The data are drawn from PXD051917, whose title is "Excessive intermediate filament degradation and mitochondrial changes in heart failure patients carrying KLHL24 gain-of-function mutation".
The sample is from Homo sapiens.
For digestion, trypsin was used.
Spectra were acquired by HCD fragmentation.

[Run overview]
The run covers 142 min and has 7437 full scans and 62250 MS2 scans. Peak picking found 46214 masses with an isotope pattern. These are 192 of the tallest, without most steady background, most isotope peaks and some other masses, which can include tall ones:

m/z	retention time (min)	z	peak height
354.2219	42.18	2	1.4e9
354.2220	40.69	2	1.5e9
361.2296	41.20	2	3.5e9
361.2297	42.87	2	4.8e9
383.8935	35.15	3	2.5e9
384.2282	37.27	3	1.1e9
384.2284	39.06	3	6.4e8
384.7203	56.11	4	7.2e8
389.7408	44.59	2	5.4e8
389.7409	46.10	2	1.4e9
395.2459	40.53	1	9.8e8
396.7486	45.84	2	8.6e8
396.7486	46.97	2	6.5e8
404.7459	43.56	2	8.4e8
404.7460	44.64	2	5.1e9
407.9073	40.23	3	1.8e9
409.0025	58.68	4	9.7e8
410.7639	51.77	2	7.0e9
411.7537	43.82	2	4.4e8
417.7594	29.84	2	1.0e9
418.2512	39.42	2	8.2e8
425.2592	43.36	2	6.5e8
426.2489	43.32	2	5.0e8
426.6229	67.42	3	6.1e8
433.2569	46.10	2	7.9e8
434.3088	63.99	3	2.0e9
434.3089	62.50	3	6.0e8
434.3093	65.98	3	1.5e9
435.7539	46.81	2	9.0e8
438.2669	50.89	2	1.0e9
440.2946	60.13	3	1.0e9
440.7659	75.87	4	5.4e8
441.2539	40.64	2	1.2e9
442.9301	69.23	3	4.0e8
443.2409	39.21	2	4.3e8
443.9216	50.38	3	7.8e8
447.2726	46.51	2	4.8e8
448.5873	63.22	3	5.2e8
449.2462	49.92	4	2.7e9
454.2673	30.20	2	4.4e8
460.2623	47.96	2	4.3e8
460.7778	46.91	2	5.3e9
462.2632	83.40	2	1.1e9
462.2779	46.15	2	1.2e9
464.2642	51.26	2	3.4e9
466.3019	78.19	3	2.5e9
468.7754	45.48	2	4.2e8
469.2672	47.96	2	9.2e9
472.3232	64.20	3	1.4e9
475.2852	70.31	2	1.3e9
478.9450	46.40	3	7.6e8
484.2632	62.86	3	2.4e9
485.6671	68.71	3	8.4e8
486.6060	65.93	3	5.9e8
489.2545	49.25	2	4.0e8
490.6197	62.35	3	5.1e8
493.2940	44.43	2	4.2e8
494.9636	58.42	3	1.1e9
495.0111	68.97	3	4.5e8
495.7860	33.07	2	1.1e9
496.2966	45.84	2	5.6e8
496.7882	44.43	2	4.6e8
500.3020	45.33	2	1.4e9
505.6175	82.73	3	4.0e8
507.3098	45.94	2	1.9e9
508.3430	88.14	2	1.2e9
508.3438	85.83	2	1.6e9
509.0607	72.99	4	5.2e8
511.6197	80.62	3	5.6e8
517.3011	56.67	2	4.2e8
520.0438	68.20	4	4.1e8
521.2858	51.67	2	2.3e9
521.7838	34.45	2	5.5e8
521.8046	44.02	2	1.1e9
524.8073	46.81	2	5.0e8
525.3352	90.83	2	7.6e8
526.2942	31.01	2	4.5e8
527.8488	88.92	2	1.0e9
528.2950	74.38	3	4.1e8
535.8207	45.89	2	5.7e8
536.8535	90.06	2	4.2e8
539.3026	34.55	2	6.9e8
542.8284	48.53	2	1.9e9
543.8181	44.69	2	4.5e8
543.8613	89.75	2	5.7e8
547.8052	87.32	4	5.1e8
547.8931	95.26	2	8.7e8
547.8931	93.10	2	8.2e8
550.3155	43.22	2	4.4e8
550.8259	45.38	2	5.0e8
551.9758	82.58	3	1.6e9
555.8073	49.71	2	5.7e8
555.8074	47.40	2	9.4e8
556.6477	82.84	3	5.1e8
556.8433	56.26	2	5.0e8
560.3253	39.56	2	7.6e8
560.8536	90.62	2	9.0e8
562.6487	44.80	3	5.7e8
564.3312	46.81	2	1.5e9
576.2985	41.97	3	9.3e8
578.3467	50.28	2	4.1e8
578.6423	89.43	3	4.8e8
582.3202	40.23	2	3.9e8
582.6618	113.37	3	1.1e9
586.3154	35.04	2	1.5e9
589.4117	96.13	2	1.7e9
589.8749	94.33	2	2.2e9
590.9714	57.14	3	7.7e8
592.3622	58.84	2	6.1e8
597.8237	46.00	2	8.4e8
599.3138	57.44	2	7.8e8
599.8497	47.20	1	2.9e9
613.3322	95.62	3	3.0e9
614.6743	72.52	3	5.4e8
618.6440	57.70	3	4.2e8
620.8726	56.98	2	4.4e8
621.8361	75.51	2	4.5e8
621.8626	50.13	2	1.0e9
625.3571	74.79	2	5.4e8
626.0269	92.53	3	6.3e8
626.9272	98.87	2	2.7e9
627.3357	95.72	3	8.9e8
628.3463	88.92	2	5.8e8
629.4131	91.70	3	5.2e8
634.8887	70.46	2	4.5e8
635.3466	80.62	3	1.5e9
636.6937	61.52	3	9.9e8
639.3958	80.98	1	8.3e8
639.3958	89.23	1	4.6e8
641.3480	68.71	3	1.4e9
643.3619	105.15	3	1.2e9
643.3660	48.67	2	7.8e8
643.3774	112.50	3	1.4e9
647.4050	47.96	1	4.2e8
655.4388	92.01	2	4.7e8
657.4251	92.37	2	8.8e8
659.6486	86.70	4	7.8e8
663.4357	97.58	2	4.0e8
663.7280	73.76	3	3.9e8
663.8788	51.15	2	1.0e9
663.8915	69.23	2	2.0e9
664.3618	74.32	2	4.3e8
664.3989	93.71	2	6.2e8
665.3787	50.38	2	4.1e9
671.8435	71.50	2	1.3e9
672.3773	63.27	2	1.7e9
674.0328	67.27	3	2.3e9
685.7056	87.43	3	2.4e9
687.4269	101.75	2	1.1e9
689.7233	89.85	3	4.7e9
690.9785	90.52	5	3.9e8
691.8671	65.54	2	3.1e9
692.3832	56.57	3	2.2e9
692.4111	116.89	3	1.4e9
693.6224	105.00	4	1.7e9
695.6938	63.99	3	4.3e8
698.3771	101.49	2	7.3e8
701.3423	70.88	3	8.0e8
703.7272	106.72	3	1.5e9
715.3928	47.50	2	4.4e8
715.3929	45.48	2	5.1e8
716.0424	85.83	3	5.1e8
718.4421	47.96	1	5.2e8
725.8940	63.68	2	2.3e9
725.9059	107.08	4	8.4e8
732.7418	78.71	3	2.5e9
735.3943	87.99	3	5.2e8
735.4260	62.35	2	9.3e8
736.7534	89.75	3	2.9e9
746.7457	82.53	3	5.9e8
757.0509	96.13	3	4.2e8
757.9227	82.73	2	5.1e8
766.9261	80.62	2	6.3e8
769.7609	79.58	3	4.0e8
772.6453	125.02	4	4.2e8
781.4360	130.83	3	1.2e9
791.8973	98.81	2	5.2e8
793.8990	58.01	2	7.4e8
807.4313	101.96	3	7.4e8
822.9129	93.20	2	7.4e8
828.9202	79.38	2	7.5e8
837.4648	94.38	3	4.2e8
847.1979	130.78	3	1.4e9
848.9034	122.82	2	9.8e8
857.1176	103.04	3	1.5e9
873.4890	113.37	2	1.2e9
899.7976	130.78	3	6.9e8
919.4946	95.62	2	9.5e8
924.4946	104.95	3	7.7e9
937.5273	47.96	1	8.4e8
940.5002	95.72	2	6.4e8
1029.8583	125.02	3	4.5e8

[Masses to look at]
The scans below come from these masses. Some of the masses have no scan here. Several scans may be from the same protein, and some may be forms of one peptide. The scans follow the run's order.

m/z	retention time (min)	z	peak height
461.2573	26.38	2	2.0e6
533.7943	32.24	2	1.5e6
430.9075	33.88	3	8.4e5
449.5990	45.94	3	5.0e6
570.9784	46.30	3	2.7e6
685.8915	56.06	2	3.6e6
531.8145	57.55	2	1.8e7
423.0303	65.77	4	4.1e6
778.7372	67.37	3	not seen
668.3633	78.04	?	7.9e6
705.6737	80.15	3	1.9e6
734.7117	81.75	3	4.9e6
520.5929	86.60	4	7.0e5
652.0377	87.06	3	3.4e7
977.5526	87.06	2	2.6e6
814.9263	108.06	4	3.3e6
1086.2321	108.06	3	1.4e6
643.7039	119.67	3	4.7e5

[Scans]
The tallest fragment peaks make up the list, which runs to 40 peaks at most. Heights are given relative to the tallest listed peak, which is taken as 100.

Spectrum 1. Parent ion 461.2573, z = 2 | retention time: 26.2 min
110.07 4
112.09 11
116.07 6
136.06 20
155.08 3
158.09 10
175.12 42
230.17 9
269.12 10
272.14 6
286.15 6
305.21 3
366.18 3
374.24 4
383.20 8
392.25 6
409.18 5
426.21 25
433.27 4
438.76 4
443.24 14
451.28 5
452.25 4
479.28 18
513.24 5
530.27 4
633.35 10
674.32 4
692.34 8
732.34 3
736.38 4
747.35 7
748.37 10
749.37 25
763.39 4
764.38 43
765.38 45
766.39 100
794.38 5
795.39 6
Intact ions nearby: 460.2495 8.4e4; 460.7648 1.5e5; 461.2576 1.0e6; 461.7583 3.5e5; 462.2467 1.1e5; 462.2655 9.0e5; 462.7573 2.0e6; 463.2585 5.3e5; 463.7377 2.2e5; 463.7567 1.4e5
Peptide candidates: unidentified

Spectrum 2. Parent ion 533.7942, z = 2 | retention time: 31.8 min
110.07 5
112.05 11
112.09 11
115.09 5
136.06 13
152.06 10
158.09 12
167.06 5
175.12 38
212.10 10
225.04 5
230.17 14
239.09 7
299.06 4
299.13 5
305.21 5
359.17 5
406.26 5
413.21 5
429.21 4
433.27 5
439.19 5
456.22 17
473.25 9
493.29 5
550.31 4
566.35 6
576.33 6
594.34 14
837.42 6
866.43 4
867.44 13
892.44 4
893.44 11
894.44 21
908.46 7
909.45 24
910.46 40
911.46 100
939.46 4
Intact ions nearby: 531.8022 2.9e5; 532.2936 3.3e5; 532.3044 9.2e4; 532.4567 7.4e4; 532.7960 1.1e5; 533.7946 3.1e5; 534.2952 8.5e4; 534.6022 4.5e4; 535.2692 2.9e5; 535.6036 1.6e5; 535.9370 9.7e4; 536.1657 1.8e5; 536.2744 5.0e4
Peptide candidates:
1. [TMTpro]-TSTPNSR (good)
Fragment assignments: 112.09 [immonium R-NH3], 158.09 [y1-NH3], 175.12 [y1], 299.13 [internal-PNS], 305.21 [cleaved tag], 359.17 [y3-NH3], 406.26 [b1], 456.22 [y4-NH3], 473.25 [y4], 493.29 [b2], 566.35 [a3], 576.33 [b3-H2O], 594.34 [b3]

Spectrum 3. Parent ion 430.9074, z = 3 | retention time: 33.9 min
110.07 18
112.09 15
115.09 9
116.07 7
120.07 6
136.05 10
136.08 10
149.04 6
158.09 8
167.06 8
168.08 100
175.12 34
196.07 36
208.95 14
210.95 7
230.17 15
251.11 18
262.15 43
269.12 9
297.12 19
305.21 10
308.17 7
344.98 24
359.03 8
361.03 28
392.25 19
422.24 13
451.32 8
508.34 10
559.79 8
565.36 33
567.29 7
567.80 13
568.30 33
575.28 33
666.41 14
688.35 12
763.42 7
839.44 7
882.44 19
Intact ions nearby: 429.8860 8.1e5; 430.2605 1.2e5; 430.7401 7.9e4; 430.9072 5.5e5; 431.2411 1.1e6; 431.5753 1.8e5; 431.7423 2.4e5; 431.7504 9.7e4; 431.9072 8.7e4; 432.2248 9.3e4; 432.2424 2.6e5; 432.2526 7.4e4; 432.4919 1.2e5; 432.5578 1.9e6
Peptide candidates:
1. [TMTpro]-SPARPSESR (firm)
Fragment assignments: 112.09 [immonium R-NH3], 158.09 [y1-NH3], 175.12 [y1], 262.15 [y2], 305.21 [cleaved tag], 392.25 [b1], 575.28 [y5], 882.44 [y8-NH3]

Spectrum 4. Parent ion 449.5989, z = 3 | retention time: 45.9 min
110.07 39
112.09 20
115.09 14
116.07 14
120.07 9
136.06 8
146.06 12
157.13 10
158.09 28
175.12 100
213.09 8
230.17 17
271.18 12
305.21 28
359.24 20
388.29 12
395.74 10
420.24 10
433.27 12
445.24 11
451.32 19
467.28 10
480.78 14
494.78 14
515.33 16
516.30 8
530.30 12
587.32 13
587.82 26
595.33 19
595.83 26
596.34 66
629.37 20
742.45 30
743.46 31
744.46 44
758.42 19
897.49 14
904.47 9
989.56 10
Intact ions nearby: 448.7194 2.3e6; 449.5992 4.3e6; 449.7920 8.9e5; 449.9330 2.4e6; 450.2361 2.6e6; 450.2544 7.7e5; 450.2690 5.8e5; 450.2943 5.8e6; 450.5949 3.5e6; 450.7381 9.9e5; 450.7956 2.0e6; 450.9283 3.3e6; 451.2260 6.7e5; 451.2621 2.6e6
Peptide candidates:
1. [TMTpro]-QRENGVALR (firm)
Fragment assignments: 112.09 [immonium R-NH3], 158.09 [y1-NH3], 175.12 [y1], 271.18 [y2-NH3], 305.21 [cleaved tag], 359.24 [y3], 433.27 [b1], 445.24 [b5++], 494.78 [b6++], 515.33 [y5], 530.30 [b7++], 629.37 [y6], 758.42 [y7], 897.49 [y8-NH3]

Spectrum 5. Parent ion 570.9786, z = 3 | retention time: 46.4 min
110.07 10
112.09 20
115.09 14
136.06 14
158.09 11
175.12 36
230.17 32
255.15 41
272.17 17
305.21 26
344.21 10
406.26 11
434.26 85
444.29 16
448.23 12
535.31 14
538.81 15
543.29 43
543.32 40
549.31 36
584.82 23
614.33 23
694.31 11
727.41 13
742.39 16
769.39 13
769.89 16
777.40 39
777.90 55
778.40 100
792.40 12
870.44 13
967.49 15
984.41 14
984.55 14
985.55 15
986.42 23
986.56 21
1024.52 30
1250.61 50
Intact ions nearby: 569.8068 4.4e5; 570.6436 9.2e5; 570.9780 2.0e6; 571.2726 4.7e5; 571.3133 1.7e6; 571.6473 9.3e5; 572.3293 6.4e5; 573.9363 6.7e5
Peptide candidates:
1. [TMTpro]-RPEGPGAQAPSSPR (firm)
Fragment assignments: 112.09 [immonium R-NH3], 158.09 [y1-NH3], 175.12 [y1], 255.15 [y2-NH3], 272.17 [y2], 305.21 [cleaved tag], 344.21 [b3++], 543.29 [y5], 549.31 [b8++], 584.82 [b9++], 614.33 [y6], 727.41 [b4-NH3], 742.39 [y7], 870.44 [y9], 967.49 [y10], 1024.52 [y11], 1250.61 [y13]

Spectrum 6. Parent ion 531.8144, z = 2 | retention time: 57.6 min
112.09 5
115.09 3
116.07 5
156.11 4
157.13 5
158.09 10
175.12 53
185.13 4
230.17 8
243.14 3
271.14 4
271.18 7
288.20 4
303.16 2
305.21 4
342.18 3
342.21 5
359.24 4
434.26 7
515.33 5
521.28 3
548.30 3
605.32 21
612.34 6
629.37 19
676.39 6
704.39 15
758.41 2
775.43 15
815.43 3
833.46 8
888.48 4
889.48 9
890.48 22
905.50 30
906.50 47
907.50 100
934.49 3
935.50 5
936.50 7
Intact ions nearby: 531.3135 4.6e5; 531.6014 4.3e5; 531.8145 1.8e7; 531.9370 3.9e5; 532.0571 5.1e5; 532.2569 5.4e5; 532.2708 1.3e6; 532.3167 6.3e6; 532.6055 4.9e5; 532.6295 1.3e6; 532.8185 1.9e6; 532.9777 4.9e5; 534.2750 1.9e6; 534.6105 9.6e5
Against scan 4, this peptide measures about 284.16 Da lighter. Recurring here: that scan's y1, y3, y5 and y6.
Peptide candidates:
1. [TMTpro]-ENGVALR (firm)
Fragment assignments: 112.09 [immonium R-NH3], 158.09 [y1-NH3], 175.12 [y1], 271.14 [internal-NGV], 271.18 [y2-NH3], 288.20 [y2], 305.21 [cleaved tag], 342.18 [internal-NGVA], 342.21 [y3-NH3], 359.24 [y3], 434.26 [b1], 515.33 [y5], 548.30 [b2], 605.32 [b3], 612.34 [y6-NH3], 629.37 [y6], 676.39 [a4], 704.39 [b4], 775.43 [b5]

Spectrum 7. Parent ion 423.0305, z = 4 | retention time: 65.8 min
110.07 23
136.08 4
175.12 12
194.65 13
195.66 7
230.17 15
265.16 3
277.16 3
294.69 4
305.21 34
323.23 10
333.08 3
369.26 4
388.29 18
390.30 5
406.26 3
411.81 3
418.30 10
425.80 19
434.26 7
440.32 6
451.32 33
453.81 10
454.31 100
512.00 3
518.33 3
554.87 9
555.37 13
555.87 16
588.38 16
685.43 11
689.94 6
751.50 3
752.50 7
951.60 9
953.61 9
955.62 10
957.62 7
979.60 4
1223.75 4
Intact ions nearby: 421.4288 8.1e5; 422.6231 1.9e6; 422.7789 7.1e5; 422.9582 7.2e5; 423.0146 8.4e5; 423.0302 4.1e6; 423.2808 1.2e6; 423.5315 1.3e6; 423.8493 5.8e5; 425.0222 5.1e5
Peptide candidates:
1. [TMTpro]-LK[TMTpro]GPPHK[TMTpro] (firm)
Fragment assignments: 110.07 [immonium H], 294.69 [y2++], 305.21 [cleaved tag], 390.30 [a1], 418.30 [b1], 425.80 [b2++], 451.32 [y1], 454.31 [b3++], 588.38 [y2], 685.43 [y3]

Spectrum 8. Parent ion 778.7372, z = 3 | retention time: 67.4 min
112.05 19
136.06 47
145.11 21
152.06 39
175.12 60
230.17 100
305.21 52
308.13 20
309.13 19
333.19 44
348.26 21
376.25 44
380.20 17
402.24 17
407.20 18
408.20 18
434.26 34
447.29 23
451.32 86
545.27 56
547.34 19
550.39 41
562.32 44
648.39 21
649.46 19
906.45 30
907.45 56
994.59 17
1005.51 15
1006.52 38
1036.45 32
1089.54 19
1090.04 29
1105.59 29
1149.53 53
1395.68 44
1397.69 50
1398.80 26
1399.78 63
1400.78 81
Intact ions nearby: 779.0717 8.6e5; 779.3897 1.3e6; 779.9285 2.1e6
Peptide candidates:
1. [TMTpro]-RVQDLSAGGQGSLTDSGPER (tentative)
Fragment assignments: 175.12 [y1], 305.21 [cleaved tag], 402.24 [b4++], 545.27 [y5]
Probable co-eluting peptide: [TMTpro]-AADTNEVVK[TMTpro]/2 at m/z 777.95, with 447.29 [b2], 451.32 [y1], 550.39 [y2], 562.32 [b3], 649.46 [y3], 906.45 [b6], 1005.51 [b7]

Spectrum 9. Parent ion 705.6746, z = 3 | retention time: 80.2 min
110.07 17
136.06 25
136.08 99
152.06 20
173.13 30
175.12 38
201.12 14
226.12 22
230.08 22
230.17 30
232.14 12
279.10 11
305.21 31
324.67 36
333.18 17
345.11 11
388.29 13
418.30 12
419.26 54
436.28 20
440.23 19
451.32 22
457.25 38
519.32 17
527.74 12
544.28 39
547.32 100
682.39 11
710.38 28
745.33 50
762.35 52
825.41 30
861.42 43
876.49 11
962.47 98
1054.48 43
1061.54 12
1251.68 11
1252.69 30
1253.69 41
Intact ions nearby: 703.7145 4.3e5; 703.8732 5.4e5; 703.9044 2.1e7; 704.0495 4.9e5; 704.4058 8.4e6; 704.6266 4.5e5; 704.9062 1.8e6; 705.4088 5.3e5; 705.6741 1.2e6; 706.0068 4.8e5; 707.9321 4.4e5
Peptide candidates:
1. [TMTpro]-NQYDNDVTVW[Dioxidation]SPQGR (good)
Fragment assignments: 136.08 [immonium Y], 173.13 [internal-VT-CO], 175.12 [y1], 201.12 [internal-VT], 226.12 [internal-PQ], 230.08 [internal-DN], 232.14 [y2], 279.10 [internal-YD], 305.21 [cleaved tag], 345.11 [internal-DND], 419.26 [b1], 440.23 [y4-NH3], 457.25 [y4], 519.32 [a2], 544.28 [y5], 547.32 [b2], 682.39 [a3], 710.38 [b3], 745.33 [y6-NH3], 762.35 [y6], 825.41 [b4], 861.42 [y7], 962.47 [y8], 1054.48 [b6], 1061.54 [y9]

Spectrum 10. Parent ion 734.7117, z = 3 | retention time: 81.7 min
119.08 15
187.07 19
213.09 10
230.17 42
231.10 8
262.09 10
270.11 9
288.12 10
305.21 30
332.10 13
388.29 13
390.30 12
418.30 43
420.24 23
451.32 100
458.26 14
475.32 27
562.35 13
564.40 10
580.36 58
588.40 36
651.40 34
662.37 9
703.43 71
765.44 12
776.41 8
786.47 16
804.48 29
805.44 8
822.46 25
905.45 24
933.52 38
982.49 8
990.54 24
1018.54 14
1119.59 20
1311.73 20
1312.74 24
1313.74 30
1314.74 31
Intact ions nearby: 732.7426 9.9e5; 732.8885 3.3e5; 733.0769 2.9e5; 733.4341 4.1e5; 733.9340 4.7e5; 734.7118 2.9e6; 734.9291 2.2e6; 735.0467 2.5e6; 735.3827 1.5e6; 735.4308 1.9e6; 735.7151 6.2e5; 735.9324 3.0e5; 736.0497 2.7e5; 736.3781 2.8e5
Peptide candidates:
1. [TMTpro]-IGLDTEGETC[Carbamidomethyl]GNAEK[TMTpro] (firm)
Fragment assignments: 187.07 [internal-EG], 213.09 [internal-TE-H2O], 231.10 [internal-TE], 262.09 [internal-TC[Carbamidomethyl]], 270.11 [internal-TEG-H2O], 288.12 [internal-TEG], 305.21 [cleaved tag], 332.10 [internal-C[Carbamidomethyl]GN], 390.30 [a1], 418.30 [b1], 451.32 [y1], 475.32 [b2], 562.35 [y2-H2O], 580.36 [y2], 588.40 [b3], 651.40 [y3], 703.43 [b4], 765.44 [y4], 786.47 [b5-H2O], 804.48 [b5], 805.44 [y5-NH3], 822.46 [y5], 933.52 [b6], 982.49 [y6], 990.54 [b7], 1119.59 [b8]

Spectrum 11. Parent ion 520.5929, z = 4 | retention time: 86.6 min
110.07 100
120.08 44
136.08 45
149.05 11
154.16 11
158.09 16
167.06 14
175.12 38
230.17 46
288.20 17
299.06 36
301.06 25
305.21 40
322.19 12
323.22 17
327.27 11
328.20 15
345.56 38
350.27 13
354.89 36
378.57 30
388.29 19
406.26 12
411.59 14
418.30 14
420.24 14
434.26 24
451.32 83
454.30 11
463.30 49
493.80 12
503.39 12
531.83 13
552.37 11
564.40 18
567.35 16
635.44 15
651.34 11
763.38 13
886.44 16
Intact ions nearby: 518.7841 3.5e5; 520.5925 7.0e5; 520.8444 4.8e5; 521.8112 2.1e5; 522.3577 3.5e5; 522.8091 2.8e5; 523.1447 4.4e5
Peptide candidates:
1. [TMTpro]-SK[TMTpro]THAVLVALK[TMTpro] (firm)
Fragment assignments: 110.07 [immonium H], 305.21 [cleaved tag], 354.89 [b4+++], 378.57 [b5+++], 411.59 [b6+++], 451.32 [y1], 454.30 [b3-H2O++], 463.30 [b3++], 531.83 [b4++], 564.40 [y2], 567.35 [b5++], 635.44 [y3]

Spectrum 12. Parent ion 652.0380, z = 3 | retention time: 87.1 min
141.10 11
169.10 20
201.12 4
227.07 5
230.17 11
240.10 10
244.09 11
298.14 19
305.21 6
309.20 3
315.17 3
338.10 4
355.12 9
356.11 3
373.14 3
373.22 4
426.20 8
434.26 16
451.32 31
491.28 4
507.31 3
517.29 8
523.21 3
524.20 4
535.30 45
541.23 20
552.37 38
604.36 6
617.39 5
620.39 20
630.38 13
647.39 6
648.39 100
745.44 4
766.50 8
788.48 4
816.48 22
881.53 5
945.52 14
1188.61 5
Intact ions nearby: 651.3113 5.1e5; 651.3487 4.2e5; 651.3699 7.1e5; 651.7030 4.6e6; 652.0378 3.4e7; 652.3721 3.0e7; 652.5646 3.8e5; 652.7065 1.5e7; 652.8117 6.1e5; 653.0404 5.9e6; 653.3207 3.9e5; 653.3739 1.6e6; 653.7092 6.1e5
Peptide candidates:
1. [TMTpro]-ETLPAEQDLTTK[TMTpro] (firm)
Fragment assignments: 141.10 [internal-PA-CO], 169.10 [internal-PA], 244.09 [internal-QD], 298.14 [internal-PAE], 305.21 [cleaved tag], 355.12 [internal-EQD-H2O], 373.14 [internal-EQD], 426.20 [internal-PAEQ], 434.26 [b1], 451.32 [y1], 507.31 [a2], 517.29 [b2-H2O], 535.30 [b2], 541.23 [internal-PAEQD], 552.37 [y2], 620.39 [a3], 630.38 [b3-H2O], 648.39 [b3], 745.44 [b4], 766.50 [y4], 788.48 [a5], 816.48 [b5], 881.53 [y5], 945.52 [b6], 1188.61 [b8]

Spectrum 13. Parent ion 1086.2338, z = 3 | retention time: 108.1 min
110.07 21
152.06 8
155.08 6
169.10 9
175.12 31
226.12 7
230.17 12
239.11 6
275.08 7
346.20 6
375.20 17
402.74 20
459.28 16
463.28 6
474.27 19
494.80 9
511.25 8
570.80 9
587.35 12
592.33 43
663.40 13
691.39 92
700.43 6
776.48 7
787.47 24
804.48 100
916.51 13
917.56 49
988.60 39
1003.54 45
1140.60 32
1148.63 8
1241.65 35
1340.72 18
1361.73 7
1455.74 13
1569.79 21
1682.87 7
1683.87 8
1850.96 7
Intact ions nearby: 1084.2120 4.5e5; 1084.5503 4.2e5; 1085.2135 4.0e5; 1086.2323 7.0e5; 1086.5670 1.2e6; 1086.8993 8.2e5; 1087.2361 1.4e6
Peptide candidates:
1. [TMTpro]-GTEVILAC[Carbamidomethyl]NSGPALNDVTHSESLIVAER (firm)
Fragment assignments: 110.07 [immonium H], 155.08 [internal-GP], 169.10 [internal-PA], 175.12 [y1], 226.12 [internal-GPA], 239.11 [internal-TH], 275.08 [internal-C[Carbamidomethyl]N], 375.20 [y3], 463.28 [b2], 474.27 [y4], 511.25 [internal-PALND], 570.80 [y10++], 587.35 [y5], 592.33 [b3], 663.40 [a4], 691.39 [b4], 700.43 [y6], 776.48 [a5], 787.47 [y7], 804.48 [b5], 916.51 [y8], 917.56 [b6], 988.60 [b7], 1003.54 [y9], 1140.60 [y10], 1148.63 [b8], 1241.65 [y11], 1340.72 [y12], 1455.74 [y13], 1569.79 [y14], 1682.87 [y15], 1683.87 [y15 13C], 1850.96 [y17]

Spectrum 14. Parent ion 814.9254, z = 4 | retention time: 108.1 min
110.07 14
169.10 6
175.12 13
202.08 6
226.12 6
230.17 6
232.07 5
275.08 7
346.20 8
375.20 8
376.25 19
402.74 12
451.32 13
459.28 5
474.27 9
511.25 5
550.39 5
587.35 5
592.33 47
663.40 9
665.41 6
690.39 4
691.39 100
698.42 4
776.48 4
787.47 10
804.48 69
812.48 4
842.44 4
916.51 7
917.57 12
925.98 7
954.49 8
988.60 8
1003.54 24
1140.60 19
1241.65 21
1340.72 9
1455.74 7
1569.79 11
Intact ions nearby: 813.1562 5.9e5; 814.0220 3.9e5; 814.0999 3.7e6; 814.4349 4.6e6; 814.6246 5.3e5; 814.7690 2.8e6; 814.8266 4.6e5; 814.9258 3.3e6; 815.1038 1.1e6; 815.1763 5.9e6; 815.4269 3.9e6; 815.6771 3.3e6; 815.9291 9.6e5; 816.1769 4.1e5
Same neutral mass as scan 13, in a different charge state and at about the same time. Recurring here: that scan's y7, y8, y9, y10, y11, y12, y13 and y14.
Peptide candidates:
1. [TMTpro]-GTEVILAC[Carbamidomethyl]NSGPALNDVTHSESLIVAER (firm)
Fragment assignments: 110.07 [immonium H], 169.10 [internal-PA], 175.12 [y1], 202.08 [internal-NS], 226.12 [internal-GPA], 232.07 [internal-AC[Carbamidomethyl]], 275.08 [internal-C[Carbamidomethyl]N], 375.20 [y3], 474.27 [y4], 511.25 [internal-PALND], 587.35 [y5], 592.33 [b3], 663.40 [a4], 691.39 [b4], 776.48 [a5], 787.47 [y7], 804.48 [b5], 916.51 [y8], 917.57 [b6], 925.98 [y17++], 954.49 [y18++], 988.60 [b7], 1003.54 [y9], 1140.60 [y10], 1241.65 [y11], 1340.72 [y12], 1455.74 [y13], 1569.79 [y14]

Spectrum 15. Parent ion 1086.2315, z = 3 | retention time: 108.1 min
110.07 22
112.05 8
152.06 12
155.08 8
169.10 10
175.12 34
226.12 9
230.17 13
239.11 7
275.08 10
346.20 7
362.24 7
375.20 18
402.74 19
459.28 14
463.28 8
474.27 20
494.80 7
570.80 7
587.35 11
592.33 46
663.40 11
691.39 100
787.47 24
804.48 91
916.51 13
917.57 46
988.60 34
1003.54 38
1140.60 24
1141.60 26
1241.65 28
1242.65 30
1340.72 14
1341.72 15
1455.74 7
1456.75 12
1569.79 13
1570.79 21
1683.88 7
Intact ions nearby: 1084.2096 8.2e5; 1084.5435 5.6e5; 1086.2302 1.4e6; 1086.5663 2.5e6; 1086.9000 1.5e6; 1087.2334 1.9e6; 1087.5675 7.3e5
The same neutral mass as scan 14, in a different charge state and at about the same time. Shared peaks include scan 14's y7, y8, y9, y10, y11, y12, y13 and y14.
Peptide candidates:
1. [TMTpro]-GTEVILAC[Carbamidomethyl]NSGPALNDVTHSESLIVAER (firm)
Fragment assignments: 110.07 [immonium H], 155.08 [internal-GP], 169.10 [internal-PA], 175.12 [y1], 226.12 [internal-GPA], 239.11 [internal-TH], 275.08 [internal-C[Carbamidomethyl]N], 362.24 [b1], 375.20 [y3], 463.28 [b2], 474.27 [y4], 570.80 [y10++], 587.35 [y5], 592.33 [b3], 663.40 [a4], 691.39 [b4], 787.47 [y7], 804.48 [b5], 916.51 [y8], 917.57 [b6], 988.60 [b7], 1003.54 [y9], 1140.60 [y10], 1141.60 [y10 13C], 1241.65 [y11], 1242.65 [y11 13C], 1340.72 [y12], 1341.72 [y12 13C], 1455.74 [y13], 1569.79 [y14], 1570.79 [y14 13C]

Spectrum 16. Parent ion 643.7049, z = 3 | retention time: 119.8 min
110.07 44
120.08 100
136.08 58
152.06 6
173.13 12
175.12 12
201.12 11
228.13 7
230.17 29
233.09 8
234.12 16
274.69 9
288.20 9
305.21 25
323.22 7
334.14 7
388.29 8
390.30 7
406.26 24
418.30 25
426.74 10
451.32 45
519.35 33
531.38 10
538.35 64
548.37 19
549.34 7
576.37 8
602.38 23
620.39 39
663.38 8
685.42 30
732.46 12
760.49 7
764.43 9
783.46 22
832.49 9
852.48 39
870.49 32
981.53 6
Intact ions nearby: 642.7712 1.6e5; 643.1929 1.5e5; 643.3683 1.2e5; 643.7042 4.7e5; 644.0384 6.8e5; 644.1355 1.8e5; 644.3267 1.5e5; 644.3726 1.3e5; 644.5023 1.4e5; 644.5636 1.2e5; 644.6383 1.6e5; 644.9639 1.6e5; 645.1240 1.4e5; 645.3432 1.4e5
Peptide candidates:
1. [TMTpro]-TITYSINFFSK[TMTpro] (firm)
Fragment assignments: 120.08 [immonium F], 136.08 [immonium Y], 173.13 [internal-SI-CO], 201.12 [internal-SI], 228.13 [internal-IN], 305.21 [cleaved tag], 406.26 [b1], 451.32 [y1], 519.35 [b2], 538.35 [y2], 602.38 [b3-H2O], 620.39 [b3], 685.42 [y3], 783.46 [b4], 832.49 [y4], 852.48 [b5-H2O], 870.49 [b5]

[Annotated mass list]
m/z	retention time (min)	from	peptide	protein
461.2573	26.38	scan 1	unknown	-
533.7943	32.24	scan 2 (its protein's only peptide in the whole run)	[TMTpro]-TSTPNSR	SETX (rests on one peptide)
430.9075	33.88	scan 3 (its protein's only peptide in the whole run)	[TMTpro]-SPARPSESR	MICALL2 (rests on one peptide)
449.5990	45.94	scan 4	[TMTpro]-QRENGVALR	PANK4
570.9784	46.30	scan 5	[TMTpro]-RPEGPGAQAPSSPR	TXLNA
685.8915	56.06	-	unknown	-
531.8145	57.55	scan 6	[TMTpro]-ENGVALR	PANK4
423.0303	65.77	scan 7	[TMTpro]-LK[TMTpro]GPPHK[TMTpro]	PANK4
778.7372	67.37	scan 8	[TMTpro]-RVQDLSAGGQGSLTDSGPER (uncertain)	TXLNA, if the peptide is right
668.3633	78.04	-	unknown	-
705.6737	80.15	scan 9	[TMTpro]-NQYDNDVTVW[Dioxidation]SPQGR	PSMA1
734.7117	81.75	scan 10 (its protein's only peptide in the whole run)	[TMTpro]-IGLDTEGETC[Carbamidomethyl]GNAEK[TMTpro]	Mgu (rests on one peptide)
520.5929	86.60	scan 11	[TMTpro]-SK[TMTpro]THAVLVALK[TMTpro]	PSMA1
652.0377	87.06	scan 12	[TMTpro]-ETLPAEQDLTTK[TMTpro]	PSMA1
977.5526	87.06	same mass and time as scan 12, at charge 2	[TMTpro]-ETLPAEQDLTTK[TMTpro]	PSMA1
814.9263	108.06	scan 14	[TMTpro]-GTEVILAC[Carbamidomethyl]NSGPALNDVTHSESLIVAER	PANK4
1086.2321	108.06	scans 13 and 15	[TMTpro]-GTEVILAC[Carbamidomethyl]NSGPALNDVTHSESLIVAER	PANK4
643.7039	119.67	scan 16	[TMTpro]-TITYSINFFSK[TMTpro]	PANK4

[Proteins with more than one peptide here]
- Scans 4, 6, 7, 13, 14, 15 and 16: 5 peptides of 4'-phosphopantetheine phosphatase (PANK4, Q9NVE7). These scans cover residues 335-345, 528-536, 610-616 and 644-671 of its 773 residues.
- Scans 9, 11 and 12: 3 peptides of Proteasome subunit alpha type-1 (PSMA1, P25786). These scans cover residues 4-18, 40-50 and 197-208 of its 263 residues.